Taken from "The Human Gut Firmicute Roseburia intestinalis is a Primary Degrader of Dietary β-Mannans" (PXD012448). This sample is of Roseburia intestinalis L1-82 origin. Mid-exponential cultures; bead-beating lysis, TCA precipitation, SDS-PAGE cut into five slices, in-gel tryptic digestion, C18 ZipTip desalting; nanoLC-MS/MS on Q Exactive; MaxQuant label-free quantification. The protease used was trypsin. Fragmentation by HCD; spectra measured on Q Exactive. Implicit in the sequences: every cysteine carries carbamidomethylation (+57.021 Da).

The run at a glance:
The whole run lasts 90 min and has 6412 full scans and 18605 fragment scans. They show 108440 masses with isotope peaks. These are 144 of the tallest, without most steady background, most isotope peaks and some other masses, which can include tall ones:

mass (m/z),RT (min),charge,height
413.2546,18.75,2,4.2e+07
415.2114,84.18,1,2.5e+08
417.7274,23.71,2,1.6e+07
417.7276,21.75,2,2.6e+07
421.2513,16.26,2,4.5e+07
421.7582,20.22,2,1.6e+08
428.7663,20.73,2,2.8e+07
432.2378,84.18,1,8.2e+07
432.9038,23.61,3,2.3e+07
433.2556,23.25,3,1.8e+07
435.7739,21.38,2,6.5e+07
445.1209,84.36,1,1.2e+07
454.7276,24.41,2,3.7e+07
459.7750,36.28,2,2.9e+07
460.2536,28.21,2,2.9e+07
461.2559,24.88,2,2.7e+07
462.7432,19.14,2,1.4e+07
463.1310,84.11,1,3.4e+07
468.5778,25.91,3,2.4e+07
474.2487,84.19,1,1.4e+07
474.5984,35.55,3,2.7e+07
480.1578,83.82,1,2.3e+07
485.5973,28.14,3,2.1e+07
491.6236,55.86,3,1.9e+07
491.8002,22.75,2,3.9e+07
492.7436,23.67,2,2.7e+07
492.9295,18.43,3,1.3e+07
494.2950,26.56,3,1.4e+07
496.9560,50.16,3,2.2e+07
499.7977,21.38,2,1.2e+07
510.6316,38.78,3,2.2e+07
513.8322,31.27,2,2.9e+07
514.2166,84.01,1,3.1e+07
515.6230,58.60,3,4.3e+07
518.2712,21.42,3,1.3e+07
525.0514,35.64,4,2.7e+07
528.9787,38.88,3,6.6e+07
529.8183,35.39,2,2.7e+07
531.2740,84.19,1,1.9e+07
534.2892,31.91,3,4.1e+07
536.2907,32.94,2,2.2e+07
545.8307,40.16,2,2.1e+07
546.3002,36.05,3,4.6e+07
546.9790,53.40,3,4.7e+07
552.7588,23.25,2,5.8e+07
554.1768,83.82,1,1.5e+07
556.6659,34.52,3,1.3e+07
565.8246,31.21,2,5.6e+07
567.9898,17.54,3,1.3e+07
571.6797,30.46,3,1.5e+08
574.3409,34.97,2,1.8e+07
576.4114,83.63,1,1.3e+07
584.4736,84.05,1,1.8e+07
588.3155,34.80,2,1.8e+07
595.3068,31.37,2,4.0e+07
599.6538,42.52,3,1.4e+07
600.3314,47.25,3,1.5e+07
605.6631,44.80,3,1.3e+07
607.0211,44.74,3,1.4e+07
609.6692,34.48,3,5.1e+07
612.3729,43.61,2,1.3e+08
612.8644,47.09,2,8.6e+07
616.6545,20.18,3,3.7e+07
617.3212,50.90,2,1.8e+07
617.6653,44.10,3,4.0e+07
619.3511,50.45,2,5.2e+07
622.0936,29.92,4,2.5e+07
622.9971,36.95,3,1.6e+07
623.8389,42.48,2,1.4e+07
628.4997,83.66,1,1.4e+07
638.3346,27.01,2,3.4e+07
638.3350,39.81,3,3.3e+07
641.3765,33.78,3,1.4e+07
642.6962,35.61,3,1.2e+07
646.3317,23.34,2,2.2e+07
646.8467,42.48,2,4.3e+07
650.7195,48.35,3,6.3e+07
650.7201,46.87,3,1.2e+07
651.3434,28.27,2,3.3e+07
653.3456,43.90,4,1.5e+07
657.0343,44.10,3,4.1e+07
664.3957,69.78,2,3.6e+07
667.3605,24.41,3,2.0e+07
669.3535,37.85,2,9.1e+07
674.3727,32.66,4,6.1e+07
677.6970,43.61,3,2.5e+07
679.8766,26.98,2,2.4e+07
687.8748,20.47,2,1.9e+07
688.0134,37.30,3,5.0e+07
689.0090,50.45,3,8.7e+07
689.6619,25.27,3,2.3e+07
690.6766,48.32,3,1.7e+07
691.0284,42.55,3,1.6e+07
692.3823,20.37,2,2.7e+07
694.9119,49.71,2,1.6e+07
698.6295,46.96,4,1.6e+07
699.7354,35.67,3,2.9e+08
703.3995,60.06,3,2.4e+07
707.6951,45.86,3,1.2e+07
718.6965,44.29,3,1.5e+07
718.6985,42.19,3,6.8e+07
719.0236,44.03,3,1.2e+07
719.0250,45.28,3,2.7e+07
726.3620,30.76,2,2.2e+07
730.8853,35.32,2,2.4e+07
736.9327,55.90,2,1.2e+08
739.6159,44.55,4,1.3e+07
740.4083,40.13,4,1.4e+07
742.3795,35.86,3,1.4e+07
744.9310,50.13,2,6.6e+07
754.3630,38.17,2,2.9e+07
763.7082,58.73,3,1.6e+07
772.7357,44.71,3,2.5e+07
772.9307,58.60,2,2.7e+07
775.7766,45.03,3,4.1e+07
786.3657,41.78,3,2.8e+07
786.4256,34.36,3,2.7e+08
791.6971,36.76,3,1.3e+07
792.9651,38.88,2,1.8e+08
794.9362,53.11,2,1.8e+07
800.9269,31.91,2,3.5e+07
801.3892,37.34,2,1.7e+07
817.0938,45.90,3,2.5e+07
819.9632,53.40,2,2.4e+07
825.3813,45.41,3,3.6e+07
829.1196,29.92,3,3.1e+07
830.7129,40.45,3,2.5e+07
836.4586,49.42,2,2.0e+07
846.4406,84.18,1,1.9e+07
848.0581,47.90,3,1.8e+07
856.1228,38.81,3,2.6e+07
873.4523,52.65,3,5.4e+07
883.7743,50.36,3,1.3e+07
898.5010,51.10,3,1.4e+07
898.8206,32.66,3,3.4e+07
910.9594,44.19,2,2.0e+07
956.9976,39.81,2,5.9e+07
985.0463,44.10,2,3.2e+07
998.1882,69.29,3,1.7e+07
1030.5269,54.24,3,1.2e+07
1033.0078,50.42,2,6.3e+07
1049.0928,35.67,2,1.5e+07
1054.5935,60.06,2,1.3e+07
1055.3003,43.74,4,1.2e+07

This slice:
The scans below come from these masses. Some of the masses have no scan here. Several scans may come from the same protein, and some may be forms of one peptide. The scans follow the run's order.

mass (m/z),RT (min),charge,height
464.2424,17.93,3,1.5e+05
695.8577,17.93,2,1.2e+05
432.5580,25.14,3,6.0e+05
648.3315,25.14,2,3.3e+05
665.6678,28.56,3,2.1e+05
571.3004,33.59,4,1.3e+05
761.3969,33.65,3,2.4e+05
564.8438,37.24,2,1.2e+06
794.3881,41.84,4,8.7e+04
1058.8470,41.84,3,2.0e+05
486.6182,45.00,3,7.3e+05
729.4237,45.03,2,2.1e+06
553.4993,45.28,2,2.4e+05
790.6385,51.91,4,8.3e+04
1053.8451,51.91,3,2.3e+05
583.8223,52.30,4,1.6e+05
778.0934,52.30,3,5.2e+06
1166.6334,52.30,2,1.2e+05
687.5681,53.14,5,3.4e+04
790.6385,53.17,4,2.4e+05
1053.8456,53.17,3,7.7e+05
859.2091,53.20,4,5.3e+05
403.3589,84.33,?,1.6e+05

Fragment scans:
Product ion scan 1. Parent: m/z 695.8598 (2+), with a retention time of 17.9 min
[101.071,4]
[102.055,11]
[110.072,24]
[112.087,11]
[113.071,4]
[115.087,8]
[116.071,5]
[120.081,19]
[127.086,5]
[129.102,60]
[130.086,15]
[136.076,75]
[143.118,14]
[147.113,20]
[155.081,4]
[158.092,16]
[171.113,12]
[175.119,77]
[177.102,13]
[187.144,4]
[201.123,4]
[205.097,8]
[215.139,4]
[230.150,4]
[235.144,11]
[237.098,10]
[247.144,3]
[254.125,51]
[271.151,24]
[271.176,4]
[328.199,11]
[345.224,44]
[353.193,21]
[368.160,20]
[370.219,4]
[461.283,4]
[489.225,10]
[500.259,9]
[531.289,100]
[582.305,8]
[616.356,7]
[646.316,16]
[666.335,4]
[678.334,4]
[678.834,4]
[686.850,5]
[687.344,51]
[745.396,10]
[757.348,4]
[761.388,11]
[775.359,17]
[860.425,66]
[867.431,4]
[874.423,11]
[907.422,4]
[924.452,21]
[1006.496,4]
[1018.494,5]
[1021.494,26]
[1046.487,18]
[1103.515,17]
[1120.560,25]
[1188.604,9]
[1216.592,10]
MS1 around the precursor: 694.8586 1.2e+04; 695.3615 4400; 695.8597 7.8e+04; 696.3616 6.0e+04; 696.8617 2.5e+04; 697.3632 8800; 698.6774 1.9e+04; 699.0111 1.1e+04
Fragment annotation: 175.119: y1 +R | 345.224: y3 +GI | 531.289: y5 +GE | 646.316: y6 +D | 775.359: y7 +E | 874.423: y8 +V | 1021.494: y9 +F | 1120.560: y10 +V | 271.151: b2 +NR | 370.219: b3 +V | 616.356: b5 +FV | 745.396: b6 +E | 860.425: b7 +D | 1046.487: b9 +GE | 1103.515: b10 +G | 1216.592: b11 +I | 158.092: y1-17 | 271.176: y2-17 | 328.199: y3-17 | 757.348: y7-18 | 254.125: b2-17 | 353.193: b3-17 | 500.259: b4-17 | 1018.494: a9 | 1188.604: a11 | 686.850: precursor-18(2+) | 687.344: precursor-17(2+) | 143.118: internal-GI-28 | 171.113: internal-GI | 247.144: internal-VF | 102.055: imm E | 112.087: imm R-17 | 120.081: imm F
Top hit: NRVFVEDGEGIR 0.99
Source protein: Inosine monophosphate cyclohydrolase-like domain-containing protein (RIL182_03083, A0AAQ2Z8L9)

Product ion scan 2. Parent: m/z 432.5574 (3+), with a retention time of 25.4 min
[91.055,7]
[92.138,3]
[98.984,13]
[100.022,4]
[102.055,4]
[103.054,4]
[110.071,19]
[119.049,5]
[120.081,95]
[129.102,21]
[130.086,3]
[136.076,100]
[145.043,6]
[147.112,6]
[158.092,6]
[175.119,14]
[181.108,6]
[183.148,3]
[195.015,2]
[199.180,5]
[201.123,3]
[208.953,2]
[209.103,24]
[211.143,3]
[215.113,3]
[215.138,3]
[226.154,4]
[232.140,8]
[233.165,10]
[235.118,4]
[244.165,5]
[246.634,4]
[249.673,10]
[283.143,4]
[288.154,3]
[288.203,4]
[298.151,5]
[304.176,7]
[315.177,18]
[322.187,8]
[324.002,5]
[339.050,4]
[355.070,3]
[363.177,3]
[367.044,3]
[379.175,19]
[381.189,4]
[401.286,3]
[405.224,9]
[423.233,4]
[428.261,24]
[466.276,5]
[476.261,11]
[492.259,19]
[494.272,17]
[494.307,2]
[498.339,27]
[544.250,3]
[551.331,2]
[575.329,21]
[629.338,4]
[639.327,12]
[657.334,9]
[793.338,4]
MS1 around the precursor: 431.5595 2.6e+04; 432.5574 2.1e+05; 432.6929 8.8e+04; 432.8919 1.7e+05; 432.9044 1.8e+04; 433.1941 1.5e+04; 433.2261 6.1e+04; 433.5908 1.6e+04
Fragment annotation: 175.119: y1 +R | 232.140: y2 +G | 379.175: y3 +M[+15.9949] | 492.259: y4 +I | 246.634: y4(2+) | 639.327: y5 +F | 209.103: b2 +HA | 322.187: b3 +I | 423.233: b4 +T | 494.272: b5 +A | 657.334: b6 +Y | 158.092: y1-17 | 215.113: y2-17 | 315.177: y3-64 | 428.261: y4-64 | 575.329: y5-64 | 304.176: b3-18 | 405.224: b4-18 | 476.261: b5-18 | 181.108: a2 | 466.276: a5 | 629.338: a6 | 215.138: internal-IT | 110.071: imm H | 120.081: imm F | 136.076: imm Y
Top hit: HAITAYFIM[+15.9949]GR 0.99
Source protein: Inosine monophosphate cyclohydrolase-like domain-containing protein (RIL182_03083, A0AAQ2Z8L9)

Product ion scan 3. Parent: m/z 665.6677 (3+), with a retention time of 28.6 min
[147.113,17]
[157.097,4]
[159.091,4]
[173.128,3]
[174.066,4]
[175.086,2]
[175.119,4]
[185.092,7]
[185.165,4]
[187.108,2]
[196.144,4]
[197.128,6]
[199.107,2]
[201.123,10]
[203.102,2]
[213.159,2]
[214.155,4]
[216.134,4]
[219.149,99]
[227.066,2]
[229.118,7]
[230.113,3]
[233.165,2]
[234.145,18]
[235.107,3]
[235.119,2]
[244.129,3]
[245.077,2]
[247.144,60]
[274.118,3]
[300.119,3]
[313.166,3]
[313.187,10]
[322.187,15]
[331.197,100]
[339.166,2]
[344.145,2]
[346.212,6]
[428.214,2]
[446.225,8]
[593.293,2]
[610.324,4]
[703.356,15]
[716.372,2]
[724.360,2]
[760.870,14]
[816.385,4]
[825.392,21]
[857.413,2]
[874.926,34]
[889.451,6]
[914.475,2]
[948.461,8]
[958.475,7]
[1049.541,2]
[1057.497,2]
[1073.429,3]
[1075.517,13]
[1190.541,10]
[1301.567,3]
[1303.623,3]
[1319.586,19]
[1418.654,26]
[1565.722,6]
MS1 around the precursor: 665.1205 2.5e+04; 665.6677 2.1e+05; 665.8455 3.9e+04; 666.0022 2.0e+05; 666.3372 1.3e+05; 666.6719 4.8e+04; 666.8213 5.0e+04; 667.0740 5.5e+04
Fragment annotation: 147.113: y1 +K | 234.145: y2 +S | 331.197: y3 +P | 446.225: y4 +D | 593.293: y5 +F | 1049.541: y9 | 610.324: y11(2+) +GI | 703.356: y13(2+) +GE | 760.870: y14(2+) +D | 825.392: y15(2+) +E | 874.926: y16(2+) +V | 948.461: y17(2+) +F | 247.144: b2 +VF | 346.212: b3 +V | 216.134: y2-18 | 313.187: y3-18 | 157.097: y3-18(2+) | 428.214: y4-18 | 816.385: y15-18(2+) | 219.149: a2 | 185.092: internal-PS | 201.123: internal-VE-28 | 227.066: internal-ED-18 | 229.118: internal-VE | 230.113: internal-TQ | 245.077: internal-ED | 300.119: internal-DPS | 344.145: internal-VED
Top hit: VFVEDGEGIRTQAFDPSK 0.99
Source protein: Inosine monophosphate cyclohydrolase-like domain-containing protein (RIL182_03083, A0AAQ2Z8L9)

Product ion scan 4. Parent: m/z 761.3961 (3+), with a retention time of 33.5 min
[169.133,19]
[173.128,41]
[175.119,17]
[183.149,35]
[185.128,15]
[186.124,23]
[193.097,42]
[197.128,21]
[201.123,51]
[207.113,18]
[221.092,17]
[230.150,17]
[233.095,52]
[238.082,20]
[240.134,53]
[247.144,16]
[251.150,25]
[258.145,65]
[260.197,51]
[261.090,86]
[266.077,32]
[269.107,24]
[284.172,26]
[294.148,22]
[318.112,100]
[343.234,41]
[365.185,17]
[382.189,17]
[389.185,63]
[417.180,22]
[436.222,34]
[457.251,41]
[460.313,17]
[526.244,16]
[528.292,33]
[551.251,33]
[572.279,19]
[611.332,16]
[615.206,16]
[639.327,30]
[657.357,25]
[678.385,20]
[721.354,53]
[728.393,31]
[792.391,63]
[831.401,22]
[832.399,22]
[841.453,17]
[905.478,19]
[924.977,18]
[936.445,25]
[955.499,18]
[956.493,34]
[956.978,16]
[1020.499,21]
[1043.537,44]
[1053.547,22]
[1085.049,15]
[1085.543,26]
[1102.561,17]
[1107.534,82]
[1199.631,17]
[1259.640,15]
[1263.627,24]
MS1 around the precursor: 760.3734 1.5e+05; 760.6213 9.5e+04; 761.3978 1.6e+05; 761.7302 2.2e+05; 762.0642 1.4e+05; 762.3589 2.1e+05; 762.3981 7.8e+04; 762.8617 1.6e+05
Fragment annotation: 260.197: y2 +LK | 460.313: y4 +SI | 678.385: y6 +AM[+15.9949] | 841.453: y7 +Y | 955.499: y8 +N | 1102.561: y9 +F | 1085.049: y19(2+) | 201.123: b2 +IS | 258.145: b3 +G | 639.327: b6 +IMH | 1085.543: y9-17 | 240.134: b3-18 | 173.128: a2 | 230.150: a3 | 611.332: a6 | 382.189: internal-IMH | 389.185: internal-SGIM
Top hit: ISGIMHIENGKFNYAM[+15.9949]SILK 0.99
Source protein: Inosine monophosphate cyclohydrolase-like domain-containing protein (RIL182_03083, A0AAQ2Z8L9)
Apparently also in the isolation window: MEGVSDIAGIDAAM[+15.9949]K/2 at m/z 762.36, with 261.090: b2 | 294.148: y2 | 318.112: b3 | 365.185: y3 | 417.180: b4 | 436.222: y4 | 551.251: y5 | 721.354: y7 | 792.391: y8 | 905.478: y9 | 1020.499: y10 | 1107.534: y11 | 1263.627: y13

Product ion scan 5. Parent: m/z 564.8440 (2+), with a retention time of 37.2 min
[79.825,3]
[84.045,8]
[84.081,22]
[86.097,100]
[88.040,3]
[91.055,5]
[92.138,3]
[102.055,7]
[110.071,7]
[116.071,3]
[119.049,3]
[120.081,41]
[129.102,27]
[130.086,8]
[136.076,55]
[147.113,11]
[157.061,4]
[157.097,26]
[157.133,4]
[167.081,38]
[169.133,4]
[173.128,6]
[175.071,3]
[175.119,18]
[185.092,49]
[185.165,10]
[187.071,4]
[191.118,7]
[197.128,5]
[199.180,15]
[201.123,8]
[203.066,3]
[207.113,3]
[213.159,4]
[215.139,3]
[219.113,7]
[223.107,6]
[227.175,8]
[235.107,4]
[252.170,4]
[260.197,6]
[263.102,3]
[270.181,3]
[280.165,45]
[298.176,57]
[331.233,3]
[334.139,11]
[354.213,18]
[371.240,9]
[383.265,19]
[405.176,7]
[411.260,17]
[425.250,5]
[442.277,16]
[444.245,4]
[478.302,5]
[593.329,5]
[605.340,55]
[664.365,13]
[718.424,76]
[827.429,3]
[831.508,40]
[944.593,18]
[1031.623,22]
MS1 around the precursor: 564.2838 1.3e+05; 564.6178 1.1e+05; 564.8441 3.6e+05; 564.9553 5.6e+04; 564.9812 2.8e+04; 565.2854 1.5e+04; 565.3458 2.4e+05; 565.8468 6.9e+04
Fragment annotation: 175.119: y1 +R | 371.240: y3 +PV | 442.277: y4 +A | 605.340: y5 +Y | 718.424: y6 +I | 831.508: y7 +I | 944.593: y8 +L | 1031.623: y9 +S | 185.092: b2 +PS | 298.176: b3 +L | 411.260: b4 +I | 354.213: y3-17 | 425.250: y4-17 | 167.081: b2-18 | 280.165: b3-18 | 157.097: a2 | 270.181: a3 | 383.265: a4 | 169.133: internal-PV-28 | 173.128: internal-SL-28 | 197.128: internal-PV | 199.180: internal-LI-28 | 201.123: internal-SL | 207.113: internal-YA-28 | 227.175: internal-LI | 235.107: internal-YA | 86.097: imm L/I | 136.076: imm Y
Top hit: PSLIIYAPVR 0.99
Source protein: Inosine monophosphate cyclohydrolase-like domain-containing protein (RIL182_03083, A0AAQ2Z8L9)

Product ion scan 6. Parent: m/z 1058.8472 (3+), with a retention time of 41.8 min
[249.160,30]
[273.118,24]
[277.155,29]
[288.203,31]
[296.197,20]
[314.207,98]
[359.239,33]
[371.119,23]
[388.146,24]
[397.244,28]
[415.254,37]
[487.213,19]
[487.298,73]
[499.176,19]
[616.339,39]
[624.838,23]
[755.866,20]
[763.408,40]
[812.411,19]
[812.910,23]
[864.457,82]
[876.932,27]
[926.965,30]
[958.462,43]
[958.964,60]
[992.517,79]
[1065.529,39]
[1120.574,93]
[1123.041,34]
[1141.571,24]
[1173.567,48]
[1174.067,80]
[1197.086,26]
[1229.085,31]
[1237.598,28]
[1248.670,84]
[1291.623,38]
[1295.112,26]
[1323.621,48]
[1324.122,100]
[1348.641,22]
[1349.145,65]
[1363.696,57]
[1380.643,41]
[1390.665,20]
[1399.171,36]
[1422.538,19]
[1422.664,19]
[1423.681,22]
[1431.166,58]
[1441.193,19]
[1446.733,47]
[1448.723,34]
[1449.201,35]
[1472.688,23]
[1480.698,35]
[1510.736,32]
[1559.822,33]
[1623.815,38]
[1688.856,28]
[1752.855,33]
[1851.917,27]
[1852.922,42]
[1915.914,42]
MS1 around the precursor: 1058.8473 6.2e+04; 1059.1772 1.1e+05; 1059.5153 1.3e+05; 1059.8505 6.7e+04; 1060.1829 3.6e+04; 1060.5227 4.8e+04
Fragment annotation: 288.203: y2 +LR | 359.239: y3 +A | 487.298: y4 +Q | 616.339: y5 +E | 763.408: y6 +F | 864.457: y7 +T | 992.517: y8 +Q | 1120.574: y9 +Q | 1248.670: y10 +K | 624.838: y10(2+) | 1363.696: y11 +D | 1510.736: y12 +M[+15.9949] | 755.866: y12(2+) | 1623.815: y13 +L | 812.411: y13(2+) | 1752.855: y14 +E | 876.932: y14(2+) | 1915.914: y15 +Y | 958.462: y15(2+) | 1065.529: y17(2+) +TI | 1123.041: y18(2+) +D | 1173.567: y19(2+) +T | 1237.598: y20(2+) +Q | 1295.112: y21(2+) +D | 1323.621: y22(2+) +G | 1380.643: y23(2+) +N | 1431.166: y24(2+) +T | 1480.698: y25(2+) +V | 314.207: b3 +TIV | 415.254: b4 +T | 1422.664: b13 | 1446.733: y12-64 | 1559.822: y13-64 | 1688.856: y14-64 | 1851.917: y15-64 | 1141.571: y19-64(2+) | 1229.085: y20-17(2+) | 1291.623: y22-64(2+) | 1348.641: y23-64(2+) | 1399.171: y24-64(2+) | 296.197: b3-18 | 397.244: b4-18 | 249.160: internal-IY-28 | 273.118: internal-TNG | 277.155: internal-IY | 388.146: internal-TNGD | 812.910: y13(2+) iso1 | 958.964: y15(2+) iso1 | 1174.067: y19(2+) iso1 | 1324.122: y22(2+) iso1 | 1349.145: y23-64(2+) iso1 | 1852.922: y15-64 iso1
Top hit: TIVTNGDQTDTIYELM[+15.9949]DKQQTFEQALR 0.99
Source protein: Inosine monophosphate cyclohydrolase-like domain-containing protein (RIL182_03083, A0AAQ2Z8L9)

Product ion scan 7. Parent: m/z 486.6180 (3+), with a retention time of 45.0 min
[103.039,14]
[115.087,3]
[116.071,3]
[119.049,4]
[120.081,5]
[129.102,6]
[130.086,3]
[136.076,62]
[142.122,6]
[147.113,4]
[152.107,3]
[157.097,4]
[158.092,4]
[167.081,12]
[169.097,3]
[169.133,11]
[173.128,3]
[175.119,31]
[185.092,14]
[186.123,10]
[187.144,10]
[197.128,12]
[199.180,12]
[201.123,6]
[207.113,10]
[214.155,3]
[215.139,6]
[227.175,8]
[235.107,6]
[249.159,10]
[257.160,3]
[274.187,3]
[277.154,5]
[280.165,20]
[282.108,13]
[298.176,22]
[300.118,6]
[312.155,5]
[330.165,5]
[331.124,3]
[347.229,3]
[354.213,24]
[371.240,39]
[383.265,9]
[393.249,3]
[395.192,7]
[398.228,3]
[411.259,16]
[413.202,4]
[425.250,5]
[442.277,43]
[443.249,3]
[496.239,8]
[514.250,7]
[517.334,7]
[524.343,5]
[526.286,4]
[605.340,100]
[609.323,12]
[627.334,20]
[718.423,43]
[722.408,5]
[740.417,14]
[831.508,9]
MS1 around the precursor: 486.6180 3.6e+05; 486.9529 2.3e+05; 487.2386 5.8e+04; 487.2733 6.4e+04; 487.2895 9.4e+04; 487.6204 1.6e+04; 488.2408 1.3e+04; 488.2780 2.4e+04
Relative to scan 5, the neutral mass is about 329.16 Da heavier. Recurring here: that scan's y1, y3, y4, y5, y6 and y7. Shifted by that mass: that scan's b2 to 514.250 (b5 here), b3 to 627.334 (b6 here), b4 to 740.417 (b7 here).
Fragment annotation: 175.119: y1 +R | 274.187: y2 +V | 371.240: y3 +P | 186.123: y3(2+) | 442.277: y4 +A | 605.340: y5 +Y | 718.423: y6 +I | 831.508: y7 +I | 215.139: b2 +LT | 330.165: b3 +D | 514.250: b5 +PS | 627.334: b6 +L | 740.417: b7 +I | 158.092: y1-17 | 257.160: y2-17 | 354.213: y3-17 | 425.250: y4-17 | 197.128: b2-18 | 312.155: b3-18 | 496.239: b5-18 | 609.323: b6-18 | 722.408: b7-18 | 187.144: a2 | 157.097: internal-PS-28 | 167.081: internal-PS-18 | 169.097: internal-AP | 173.128: internal-SL-28 | 185.092: internal-PS | 199.180: internal-LI-28 | 201.123: internal-SL | 207.113: internal-YA-28 | 227.175: internal-LI | 235.107: internal-YA | 249.159: internal-IY-28 | 277.154: internal-IY | 280.165: internal-PSL-18 | 282.108: internal-DPS-18 | 298.176: internal-PSL | 300.118: internal-DPS | 411.259: internal-PSLI | 413.202: internal-DPSL | 524.343: internal-PSLII | 136.076: imm Y
Top hit: LTDPSLIIYAPVR 0.99
Source protein: Inosine monophosphate cyclohydrolase-like domain-containing protein (RIL182_03083, A0AAQ2Z8L9)

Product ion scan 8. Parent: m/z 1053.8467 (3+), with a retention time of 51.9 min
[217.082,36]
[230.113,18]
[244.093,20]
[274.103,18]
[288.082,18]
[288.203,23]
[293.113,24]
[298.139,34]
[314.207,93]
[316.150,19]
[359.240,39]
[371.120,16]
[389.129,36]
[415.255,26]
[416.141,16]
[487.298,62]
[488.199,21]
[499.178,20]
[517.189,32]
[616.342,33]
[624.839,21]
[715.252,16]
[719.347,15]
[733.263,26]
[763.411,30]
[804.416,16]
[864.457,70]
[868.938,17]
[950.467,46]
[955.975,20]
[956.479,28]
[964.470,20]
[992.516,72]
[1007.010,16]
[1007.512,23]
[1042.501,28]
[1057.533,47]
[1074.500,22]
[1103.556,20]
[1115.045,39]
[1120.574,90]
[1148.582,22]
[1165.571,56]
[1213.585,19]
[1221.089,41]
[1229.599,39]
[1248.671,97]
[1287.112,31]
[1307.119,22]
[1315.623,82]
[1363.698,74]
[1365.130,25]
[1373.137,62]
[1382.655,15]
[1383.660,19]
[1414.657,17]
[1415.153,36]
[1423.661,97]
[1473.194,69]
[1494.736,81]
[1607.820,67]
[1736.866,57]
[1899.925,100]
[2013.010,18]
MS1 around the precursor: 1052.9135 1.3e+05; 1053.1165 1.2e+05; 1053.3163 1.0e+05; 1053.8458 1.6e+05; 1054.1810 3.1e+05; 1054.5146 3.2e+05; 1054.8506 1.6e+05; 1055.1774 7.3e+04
Compared with scan 6, this peptide measures about 15.00 Da lighter. Recurring here: that scan's y5, y6, y7, y8, y9, y10, y10(2+) and y11. Shifted by that mass, divided by the ion's charge: that scan's y23(2+) to 1373.137, y25(2+) to 1473.194.
Fragment annotation: 288.203: y2 +LR | 359.240: y3 +A | 487.298: y4 +Q | 616.342: y5 +E | 763.411: y6 +F | 864.457: y7 +T | 992.516: y8 +Q | 1120.574: y9 +Q | 1248.671: y10 +K | 624.839: y10(2+) | 1363.698: y11 +D | 1494.736: y12 +M | 1607.820: y13 +L | 804.416: y13(2+) | 1736.866: y14 +E | 868.938: y14(2+) | 1899.925: y15 +Y | 950.467: y15(2+) | 2013.010: y16 +I | 1007.010: y16(2+) | 1057.533: y17(2+) +T | 1115.045: y18(2+) +D | 1165.571: y19(2+) +T | 1229.599: y20(2+) +Q | 1287.112: y21(2+) +D | 1315.623: y22(2+) +G | 1373.137: y23(2+) +N[+0.9840] | 1473.194: y25(2+) +VT | 314.207: b3 +TIV | 415.255: b4 +T | 1423.661: b13 | 1103.556: y9-17 | 1221.089: y20-17(2+) | 1307.119: y22-17(2+) | 1414.657: y24-18(2+) | 1415.153: y24-17(2+) | 217.082: internal-TN[+0.9840] | 230.113: internal-QT | 244.093: internal-DQ | 274.103: internal-TN[+0.9840]G | 288.082: internal-N[+0.9840]GD | 293.113: internal-YE | 298.139: internal-VTN[+0.9840]-18 | 316.150: internal-VTN[+0.9840] | 389.129: internal-TN[+0.9840]GD | 416.141: internal-N[+0.9840]GDQ | 1007.512: y16(2+) iso1
Top hit: TIVTN[+0.9840]GDQTDTIYELMDKQQTFEQALR 0.90
Source protein: Inosine monophosphate cyclohydrolase-like domain-containing protein (RIL182_03083, A0AAQ2Z8L9)

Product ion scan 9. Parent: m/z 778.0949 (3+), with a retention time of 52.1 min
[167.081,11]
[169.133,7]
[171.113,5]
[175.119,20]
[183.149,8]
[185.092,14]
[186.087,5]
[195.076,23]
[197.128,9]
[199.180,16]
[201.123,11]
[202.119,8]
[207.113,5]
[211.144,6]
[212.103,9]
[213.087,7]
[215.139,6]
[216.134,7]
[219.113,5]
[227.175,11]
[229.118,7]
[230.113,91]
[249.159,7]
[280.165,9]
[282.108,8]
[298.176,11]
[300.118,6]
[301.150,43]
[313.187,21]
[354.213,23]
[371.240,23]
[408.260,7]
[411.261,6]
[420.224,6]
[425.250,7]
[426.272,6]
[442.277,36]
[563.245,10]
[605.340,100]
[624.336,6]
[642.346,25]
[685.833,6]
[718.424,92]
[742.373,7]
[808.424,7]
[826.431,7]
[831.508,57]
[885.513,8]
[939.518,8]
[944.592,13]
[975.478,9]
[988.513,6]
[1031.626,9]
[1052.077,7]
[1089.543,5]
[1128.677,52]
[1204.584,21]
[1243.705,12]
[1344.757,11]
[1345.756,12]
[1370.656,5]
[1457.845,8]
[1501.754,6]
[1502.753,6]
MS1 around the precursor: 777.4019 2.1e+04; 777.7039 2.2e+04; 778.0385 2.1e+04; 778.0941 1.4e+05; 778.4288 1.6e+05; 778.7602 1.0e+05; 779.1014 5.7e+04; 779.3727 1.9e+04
Against scan 7, this peptide measures about 874.43 Da heavier. Recurring here: scan 7's y1, y3, y4, y5, y6 and y7. Moved by the same mass: that scan's b3 to 1204.584 (b11 here), b6 to 1501.754 (b14 here).
Fragment annotation: 175.119: y1 +R | 371.240: y3 +PV | 442.277: y4 +A | 605.340: y5 +Y | 718.424: y6 +I | 831.508: y7 +I | 944.592: y8 +L | 1031.626: y9 +S | 1128.677: y10 +P | 1243.705: y11 +D | 1344.757: y12 +T | 1457.845: y13 +L | 885.513: y16(2+) +PSK | 1052.077: y19(2+) +AFD | 230.113: b2 +TQ | 301.150: b3 +A | 563.245: b5 +FD | 988.513: b9 | 1204.584: b11 +TD | 1501.754: b14 +PSL | 354.213: y3-17 | 425.250: y4-17 | 212.103: b2-18 | 213.087: b2-17 | 1370.656: b13-18 | 685.833: b13-18(2+) | 742.373: b14-18(2+) | 202.119: a2 | 167.081: internal-PS-18 | 169.133: internal-PV-28 | 185.092: internal-PS | 197.128: internal-PV | 199.180: internal-LI-28 | 201.123: internal-SL | 215.139: internal-LT | 216.134: internal-SK | 219.113: internal-AF | 227.175: internal-LI | 280.165: internal-PSL-18 | 282.108: internal-DPS-18 | 298.176: internal-PSL | 300.118: internal-DPS | 313.187: internal-PSK | 411.261: internal-PSLI | 426.272: internal-PSKL | 642.346: internal-PSKLTD | 1345.756: y12 iso1 | 1502.753: b14 iso1
Top hit: TQAFDPSKLTDPSLIIYAPVR 0.99
Source protein: Inosine monophosphate cyclohydrolase-like domain-containing protein (RIL182_03083, A0AAQ2Z8L9)

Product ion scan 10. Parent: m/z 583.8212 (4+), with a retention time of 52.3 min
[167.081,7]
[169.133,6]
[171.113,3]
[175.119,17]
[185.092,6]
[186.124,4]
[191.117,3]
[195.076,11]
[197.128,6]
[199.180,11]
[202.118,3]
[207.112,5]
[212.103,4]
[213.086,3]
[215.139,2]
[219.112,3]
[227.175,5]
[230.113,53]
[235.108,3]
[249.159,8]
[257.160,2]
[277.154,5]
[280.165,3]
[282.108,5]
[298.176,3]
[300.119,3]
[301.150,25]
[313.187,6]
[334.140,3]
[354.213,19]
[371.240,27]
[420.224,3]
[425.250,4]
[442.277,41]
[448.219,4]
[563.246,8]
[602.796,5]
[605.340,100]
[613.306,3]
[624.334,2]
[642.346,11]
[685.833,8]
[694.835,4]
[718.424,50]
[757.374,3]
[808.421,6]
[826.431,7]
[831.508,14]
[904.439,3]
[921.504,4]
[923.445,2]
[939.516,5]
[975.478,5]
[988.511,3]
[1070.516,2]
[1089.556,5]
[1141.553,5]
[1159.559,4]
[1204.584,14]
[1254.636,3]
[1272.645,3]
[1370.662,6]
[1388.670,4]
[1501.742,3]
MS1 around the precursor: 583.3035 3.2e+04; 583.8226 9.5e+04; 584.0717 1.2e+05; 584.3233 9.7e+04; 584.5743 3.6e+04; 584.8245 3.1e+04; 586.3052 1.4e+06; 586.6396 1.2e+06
Same neutral mass as scan 9, at another charge and at about the same time. Shared peaks include that scan's b11, b14, y1, y3, y4, y5, y6 and y7.
Fragment annotation: 175.119: y1 +R | 371.240: y3 +PV | 186.124: y3(2+) | 442.277: y4 +A | 605.340: y5 +Y | 718.424: y6 +I | 831.508: y7 +I | 230.113: b2 +TQ | 301.150: b3 +A | 448.219: b4 +F | 563.246: b5 +D | 988.511: b9 | 1089.556: b10 +T | 1204.584: b11 +D | 602.796: b11(2+) | 1388.670: b13 +PS | 694.835: b13(2+) | 1501.742: b14 +L | 257.160: y2-17 | 354.213: y3-17 | 425.250: y4-17 | 212.103: b2-18 | 213.086: b2-17 | 1370.662: b13-18 | 685.833: b13-18(2+) | 202.118: a2 | 420.224: a4 | 167.081: internal-PS-18 | 169.133: internal-PV-28 | 185.092: internal-PS | 191.117: internal-AF-28 | 197.128: internal-PV | 199.180: internal-LI-28 | 207.112: internal-YA-28 | 215.139: internal-LT | 219.112: internal-AF | 227.175: internal-LI | 235.108: internal-YA | 249.159: internal-IY-28 | 277.154: internal-IY | 280.165: internal-PSL-18 | 282.108: internal-DPS-18 | 298.176: internal-PSL | 300.119: internal-DPS | 313.187: internal-PSK | 334.140: internal-AFD | 642.346: internal-PSKLTD
Top hit: TQAFDPSKLTDPSLIIYAPVR 0.99
Source protein: Inosine monophosphate cyclohydrolase-like domain-containing protein (RIL182_03083, A0AAQ2Z8L9)

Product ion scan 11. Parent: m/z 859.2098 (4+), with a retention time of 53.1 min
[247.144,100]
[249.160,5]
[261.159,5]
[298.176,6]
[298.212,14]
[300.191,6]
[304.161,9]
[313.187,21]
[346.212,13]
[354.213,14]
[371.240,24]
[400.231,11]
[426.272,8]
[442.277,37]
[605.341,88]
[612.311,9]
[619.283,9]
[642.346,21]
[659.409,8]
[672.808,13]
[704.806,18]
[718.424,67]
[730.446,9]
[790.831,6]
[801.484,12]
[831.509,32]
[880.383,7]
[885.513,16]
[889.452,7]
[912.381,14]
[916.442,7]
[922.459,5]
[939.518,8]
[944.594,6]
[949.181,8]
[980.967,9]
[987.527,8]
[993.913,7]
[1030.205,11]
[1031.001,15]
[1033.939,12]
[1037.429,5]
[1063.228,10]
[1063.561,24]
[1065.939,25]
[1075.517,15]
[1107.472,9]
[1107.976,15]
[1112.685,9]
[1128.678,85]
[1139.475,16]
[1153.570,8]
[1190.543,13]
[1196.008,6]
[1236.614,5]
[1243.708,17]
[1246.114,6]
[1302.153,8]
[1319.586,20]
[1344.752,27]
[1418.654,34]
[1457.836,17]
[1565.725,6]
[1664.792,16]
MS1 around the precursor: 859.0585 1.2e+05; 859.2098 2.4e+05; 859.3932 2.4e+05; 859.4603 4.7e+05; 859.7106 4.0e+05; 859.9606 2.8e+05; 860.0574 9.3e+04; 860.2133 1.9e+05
Relative to scan 9, this peptide measures about 1101.55 Da heavier. Recurring here: that scan's y6, y7, y8, y10, y11, y12, y13 and y16(2+). Moved by the same mass: that scan's b5 to 1664.792 (b15 here).
Fragment annotation: 371.240: y3 +PVR | 442.277: y4 +A | 605.341: y5 +Y | 718.424: y6 +I | 831.509: y7 +I | 944.594: y8 +L | 1128.678: y10 +PS | 1243.708: y11 +D | 1344.752: y12 +T | 1457.836: y13 +L | 885.513: y16(2+) +PSK | 1030.205: y28(3+) | 1063.228: y29(3+) +V | 247.144: b2 +VF | 346.212: b3 +V | 1664.792: b15 | 1153.570: b21(2+) | 1302.153: b24(2+) +PSL | 354.213: y3-17 | 1236.614: b23-18(2+) | 298.176: internal-PSL | 313.187: internal-PSK | 426.272: internal-PSKL | 642.346: internal-PSKLTD | 1063.561: y29(3+) iso1
Top hit: VFVEDGEGIRTQAFDPSKLTDPSLIIYAPVR 0.90
Source protein: Inosine monophosphate cyclohydrolase-like domain-containing protein (RIL182_03083, A0AAQ2Z8L9)

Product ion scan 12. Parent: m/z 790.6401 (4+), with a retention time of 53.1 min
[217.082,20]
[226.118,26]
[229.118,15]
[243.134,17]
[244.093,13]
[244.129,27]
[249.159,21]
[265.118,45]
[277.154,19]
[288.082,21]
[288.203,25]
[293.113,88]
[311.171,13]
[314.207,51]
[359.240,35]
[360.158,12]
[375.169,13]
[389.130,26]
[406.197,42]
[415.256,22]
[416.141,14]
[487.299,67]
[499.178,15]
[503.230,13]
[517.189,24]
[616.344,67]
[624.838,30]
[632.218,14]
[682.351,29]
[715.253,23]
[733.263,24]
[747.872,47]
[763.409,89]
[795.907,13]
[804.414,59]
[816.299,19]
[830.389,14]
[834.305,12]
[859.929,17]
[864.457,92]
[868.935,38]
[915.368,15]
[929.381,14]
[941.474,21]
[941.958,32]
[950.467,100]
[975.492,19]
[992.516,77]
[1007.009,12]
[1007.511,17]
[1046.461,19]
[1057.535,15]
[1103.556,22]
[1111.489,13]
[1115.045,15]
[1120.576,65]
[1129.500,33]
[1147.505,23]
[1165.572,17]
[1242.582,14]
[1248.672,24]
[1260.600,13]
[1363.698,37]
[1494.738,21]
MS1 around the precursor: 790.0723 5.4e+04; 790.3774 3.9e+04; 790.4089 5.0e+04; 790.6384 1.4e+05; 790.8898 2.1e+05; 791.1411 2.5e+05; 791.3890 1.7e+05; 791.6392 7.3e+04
Same neutral mass as scan 8, in a different charge state. Shared peaks include scan 8's y12, y13(2+), y14(2+), y15(2+), y16(2+), y17(2+), y18(2+) and y19(2+).
Fragment annotation: 288.203: y2 +LR | 359.240: y3 +A | 487.299: y4 +Q | 616.344: y5 +E | 763.409: y6 +F | 864.457: y7 +T | 992.516: y8 +Q | 1120.576: y9 +Q | 1248.672: y10 +K | 624.838: y10(2+) | 1363.698: y11 +D | 682.351: y11(2+) | 1494.738: y12 +M | 747.872: y12(2+) | 804.414: y13(2+) +L | 868.935: y14(2+) +E | 950.467: y15(2+) +Y | 1007.009: y16(2+) +I | 1057.535: y17(2+) +T | 1115.045: y18(2+) +D | 1165.572: y19(2+) +T | 314.207: b3 +TIV | 415.256: b4 +T | 830.389: b8 | 1046.461: b10 +TD | 1147.505: b11 +T | 1260.600: b12 +I | 975.492: y8-17 | 1103.556: y9-17 | 795.907: y13-17(2+) | 859.929: y14-18(2+) | 941.958: y15-17(2+) | 1129.500: b11-18 | 1242.582: b12-18 | 217.082: internal-TN[+0.9840] | 243.134: internal-EL | 244.093: internal-DQ | 244.129: internal-DK | 249.159: internal-IY-28 | 265.118: internal-YE-28 | 277.154: internal-IY | 288.082: internal-N[+0.9840]GD | 293.113: internal-YE | 360.158: internal-LMD | 375.169: internal-MDK | 389.130: internal-TN[+0.9840]GD | 406.197: internal-IYE | 416.141: internal-N[+0.9840]GDQ | 503.230: internal-MDKQ | 1007.511: y16(2+) iso1
Top hit: TIVTN[+0.9840]GDQTDTIYELMDKQQTFEQALR 0.85; else TIVTNGDQ[+0.9840]TDTIYELMDKQQTFEQALR 0.10
Source protein: Inosine monophosphate cyclohydrolase-like domain-containing protein (RIL182_03083, A0AAQ2Z8L9)

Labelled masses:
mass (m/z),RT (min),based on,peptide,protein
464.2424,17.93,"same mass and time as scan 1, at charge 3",NRVFVEDGEGIR,Inosine monophosphate cyclohydrolase-like domain-containing protein (A0AAQ2Z8L9)
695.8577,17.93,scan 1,NRVFVEDGEGIR,Inosine monophosphate cyclohydrolase-like domain-containing protein (A0AAQ2Z8L9)
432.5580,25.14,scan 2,HAITAYFIM[+15.9949]GR,Inosine monophosphate cyclohydrolase-like domain-containing protein (A0AAQ2Z8L9)
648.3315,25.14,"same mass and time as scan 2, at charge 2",HAITAYFIM[+15.9949]GR,Inosine monophosphate cyclohydrolase-like domain-containing protein (A0AAQ2Z8L9)
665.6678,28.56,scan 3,VFVEDGEGIRTQAFDPSK,Inosine monophosphate cyclohydrolase-like domain-containing protein (A0AAQ2Z8L9)
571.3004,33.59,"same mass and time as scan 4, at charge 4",ISGIMHIENGKFNYAM[+15.9949]SILK,Inosine monophosphate cyclohydrolase-like domain-containing protein (A0AAQ2Z8L9)
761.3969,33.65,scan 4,ISGIMHIENGKFNYAM[+15.9949]SILK,Inosine monophosphate cyclohydrolase-like domain-containing protein (A0AAQ2Z8L9)
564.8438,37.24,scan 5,PSLIIYAPVR,Inosine monophosphate cyclohydrolase-like domain-containing protein (A0AAQ2Z8L9)
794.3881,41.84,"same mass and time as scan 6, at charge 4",TIVTNGDQTDTIYELM[+15.9949]DKQQTFEQALR,Inosine monophosphate cyclohydrolase-like domain-containing protein (A0AAQ2Z8L9)
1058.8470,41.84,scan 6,TIVTNGDQTDTIYELM[+15.9949]DKQQTFEQALR,Inosine monophosphate cyclohydrolase-like domain-containing protein (A0AAQ2Z8L9)
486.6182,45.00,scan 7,LTDPSLIIYAPVR,Inosine monophosphate cyclohydrolase-like domain-containing protein (A0AAQ2Z8L9)
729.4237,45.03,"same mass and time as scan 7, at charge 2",LTDPSLIIYAPVR,Inosine monophosphate cyclohydrolase-like domain-containing protein (A0AAQ2Z8L9)
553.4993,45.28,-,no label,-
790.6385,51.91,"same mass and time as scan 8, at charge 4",TIVTN[+0.9840]GDQTDTIYELMDKQQTFEQALR,Inosine monophosphate cyclohydrolase-like domain-containing protein (A0AAQ2Z8L9)
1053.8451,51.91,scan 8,TIVTN[+0.9840]GDQTDTIYELMDKQQTFEQALR,Inosine monophosphate cyclohydrolase-like domain-containing protein (A0AAQ2Z8L9)
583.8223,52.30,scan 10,TQAFDPSKLTDPSLIIYAPVR,Inosine monophosphate cyclohydrolase-like domain-containing protein (A0AAQ2Z8L9)
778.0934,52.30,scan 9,TQAFDPSKLTDPSLIIYAPVR,Inosine monophosphate cyclohydrolase-like domain-containing protein (A0AAQ2Z8L9)
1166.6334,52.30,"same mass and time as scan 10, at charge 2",TQAFDPSKLTDPSLIIYAPVR,Inosine monophosphate cyclohydrolase-like domain-containing protein (A0AAQ2Z8L9)
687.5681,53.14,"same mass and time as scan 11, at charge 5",VFVEDGEGIRTQAFDPSKLTDPSLIIYAPVR,Inosine monophosphate cyclohydrolase-like domain-containing protein (A0AAQ2Z8L9)
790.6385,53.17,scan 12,TIVTN[+0.9840]GDQTDTIYELMDKQQTFEQALR (site uncertain),Inosine monophosphate cyclohydrolase-like domain-containing protein (A0AAQ2Z8L9)
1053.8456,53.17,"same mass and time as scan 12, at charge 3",TIVTN[+0.9840]GDQTDTIYELMDKQQTFEQALR (site uncertain),Inosine monophosphate cyclohydrolase-like domain-containing protein (A0AAQ2Z8L9)
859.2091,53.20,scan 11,VFVEDGEGIRTQAFDPSKLTDPSLIIYAPVR,Inosine monophosphate cyclohydrolase-like domain-containing protein (A0AAQ2Z8L9)
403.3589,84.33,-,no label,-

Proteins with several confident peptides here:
- Scans 1, 2, 3, 4, 5, 6, 7, 8, 9, 10, 11 and 12: 9 peptides of Inosine monophosphate cyclohydrolase-like domain-containing protein (RIL182_03083, A0AAQ2Z8L9). These scans cover residues 30-40, 46-78, 84-110 and 125-144 of its 237 residues.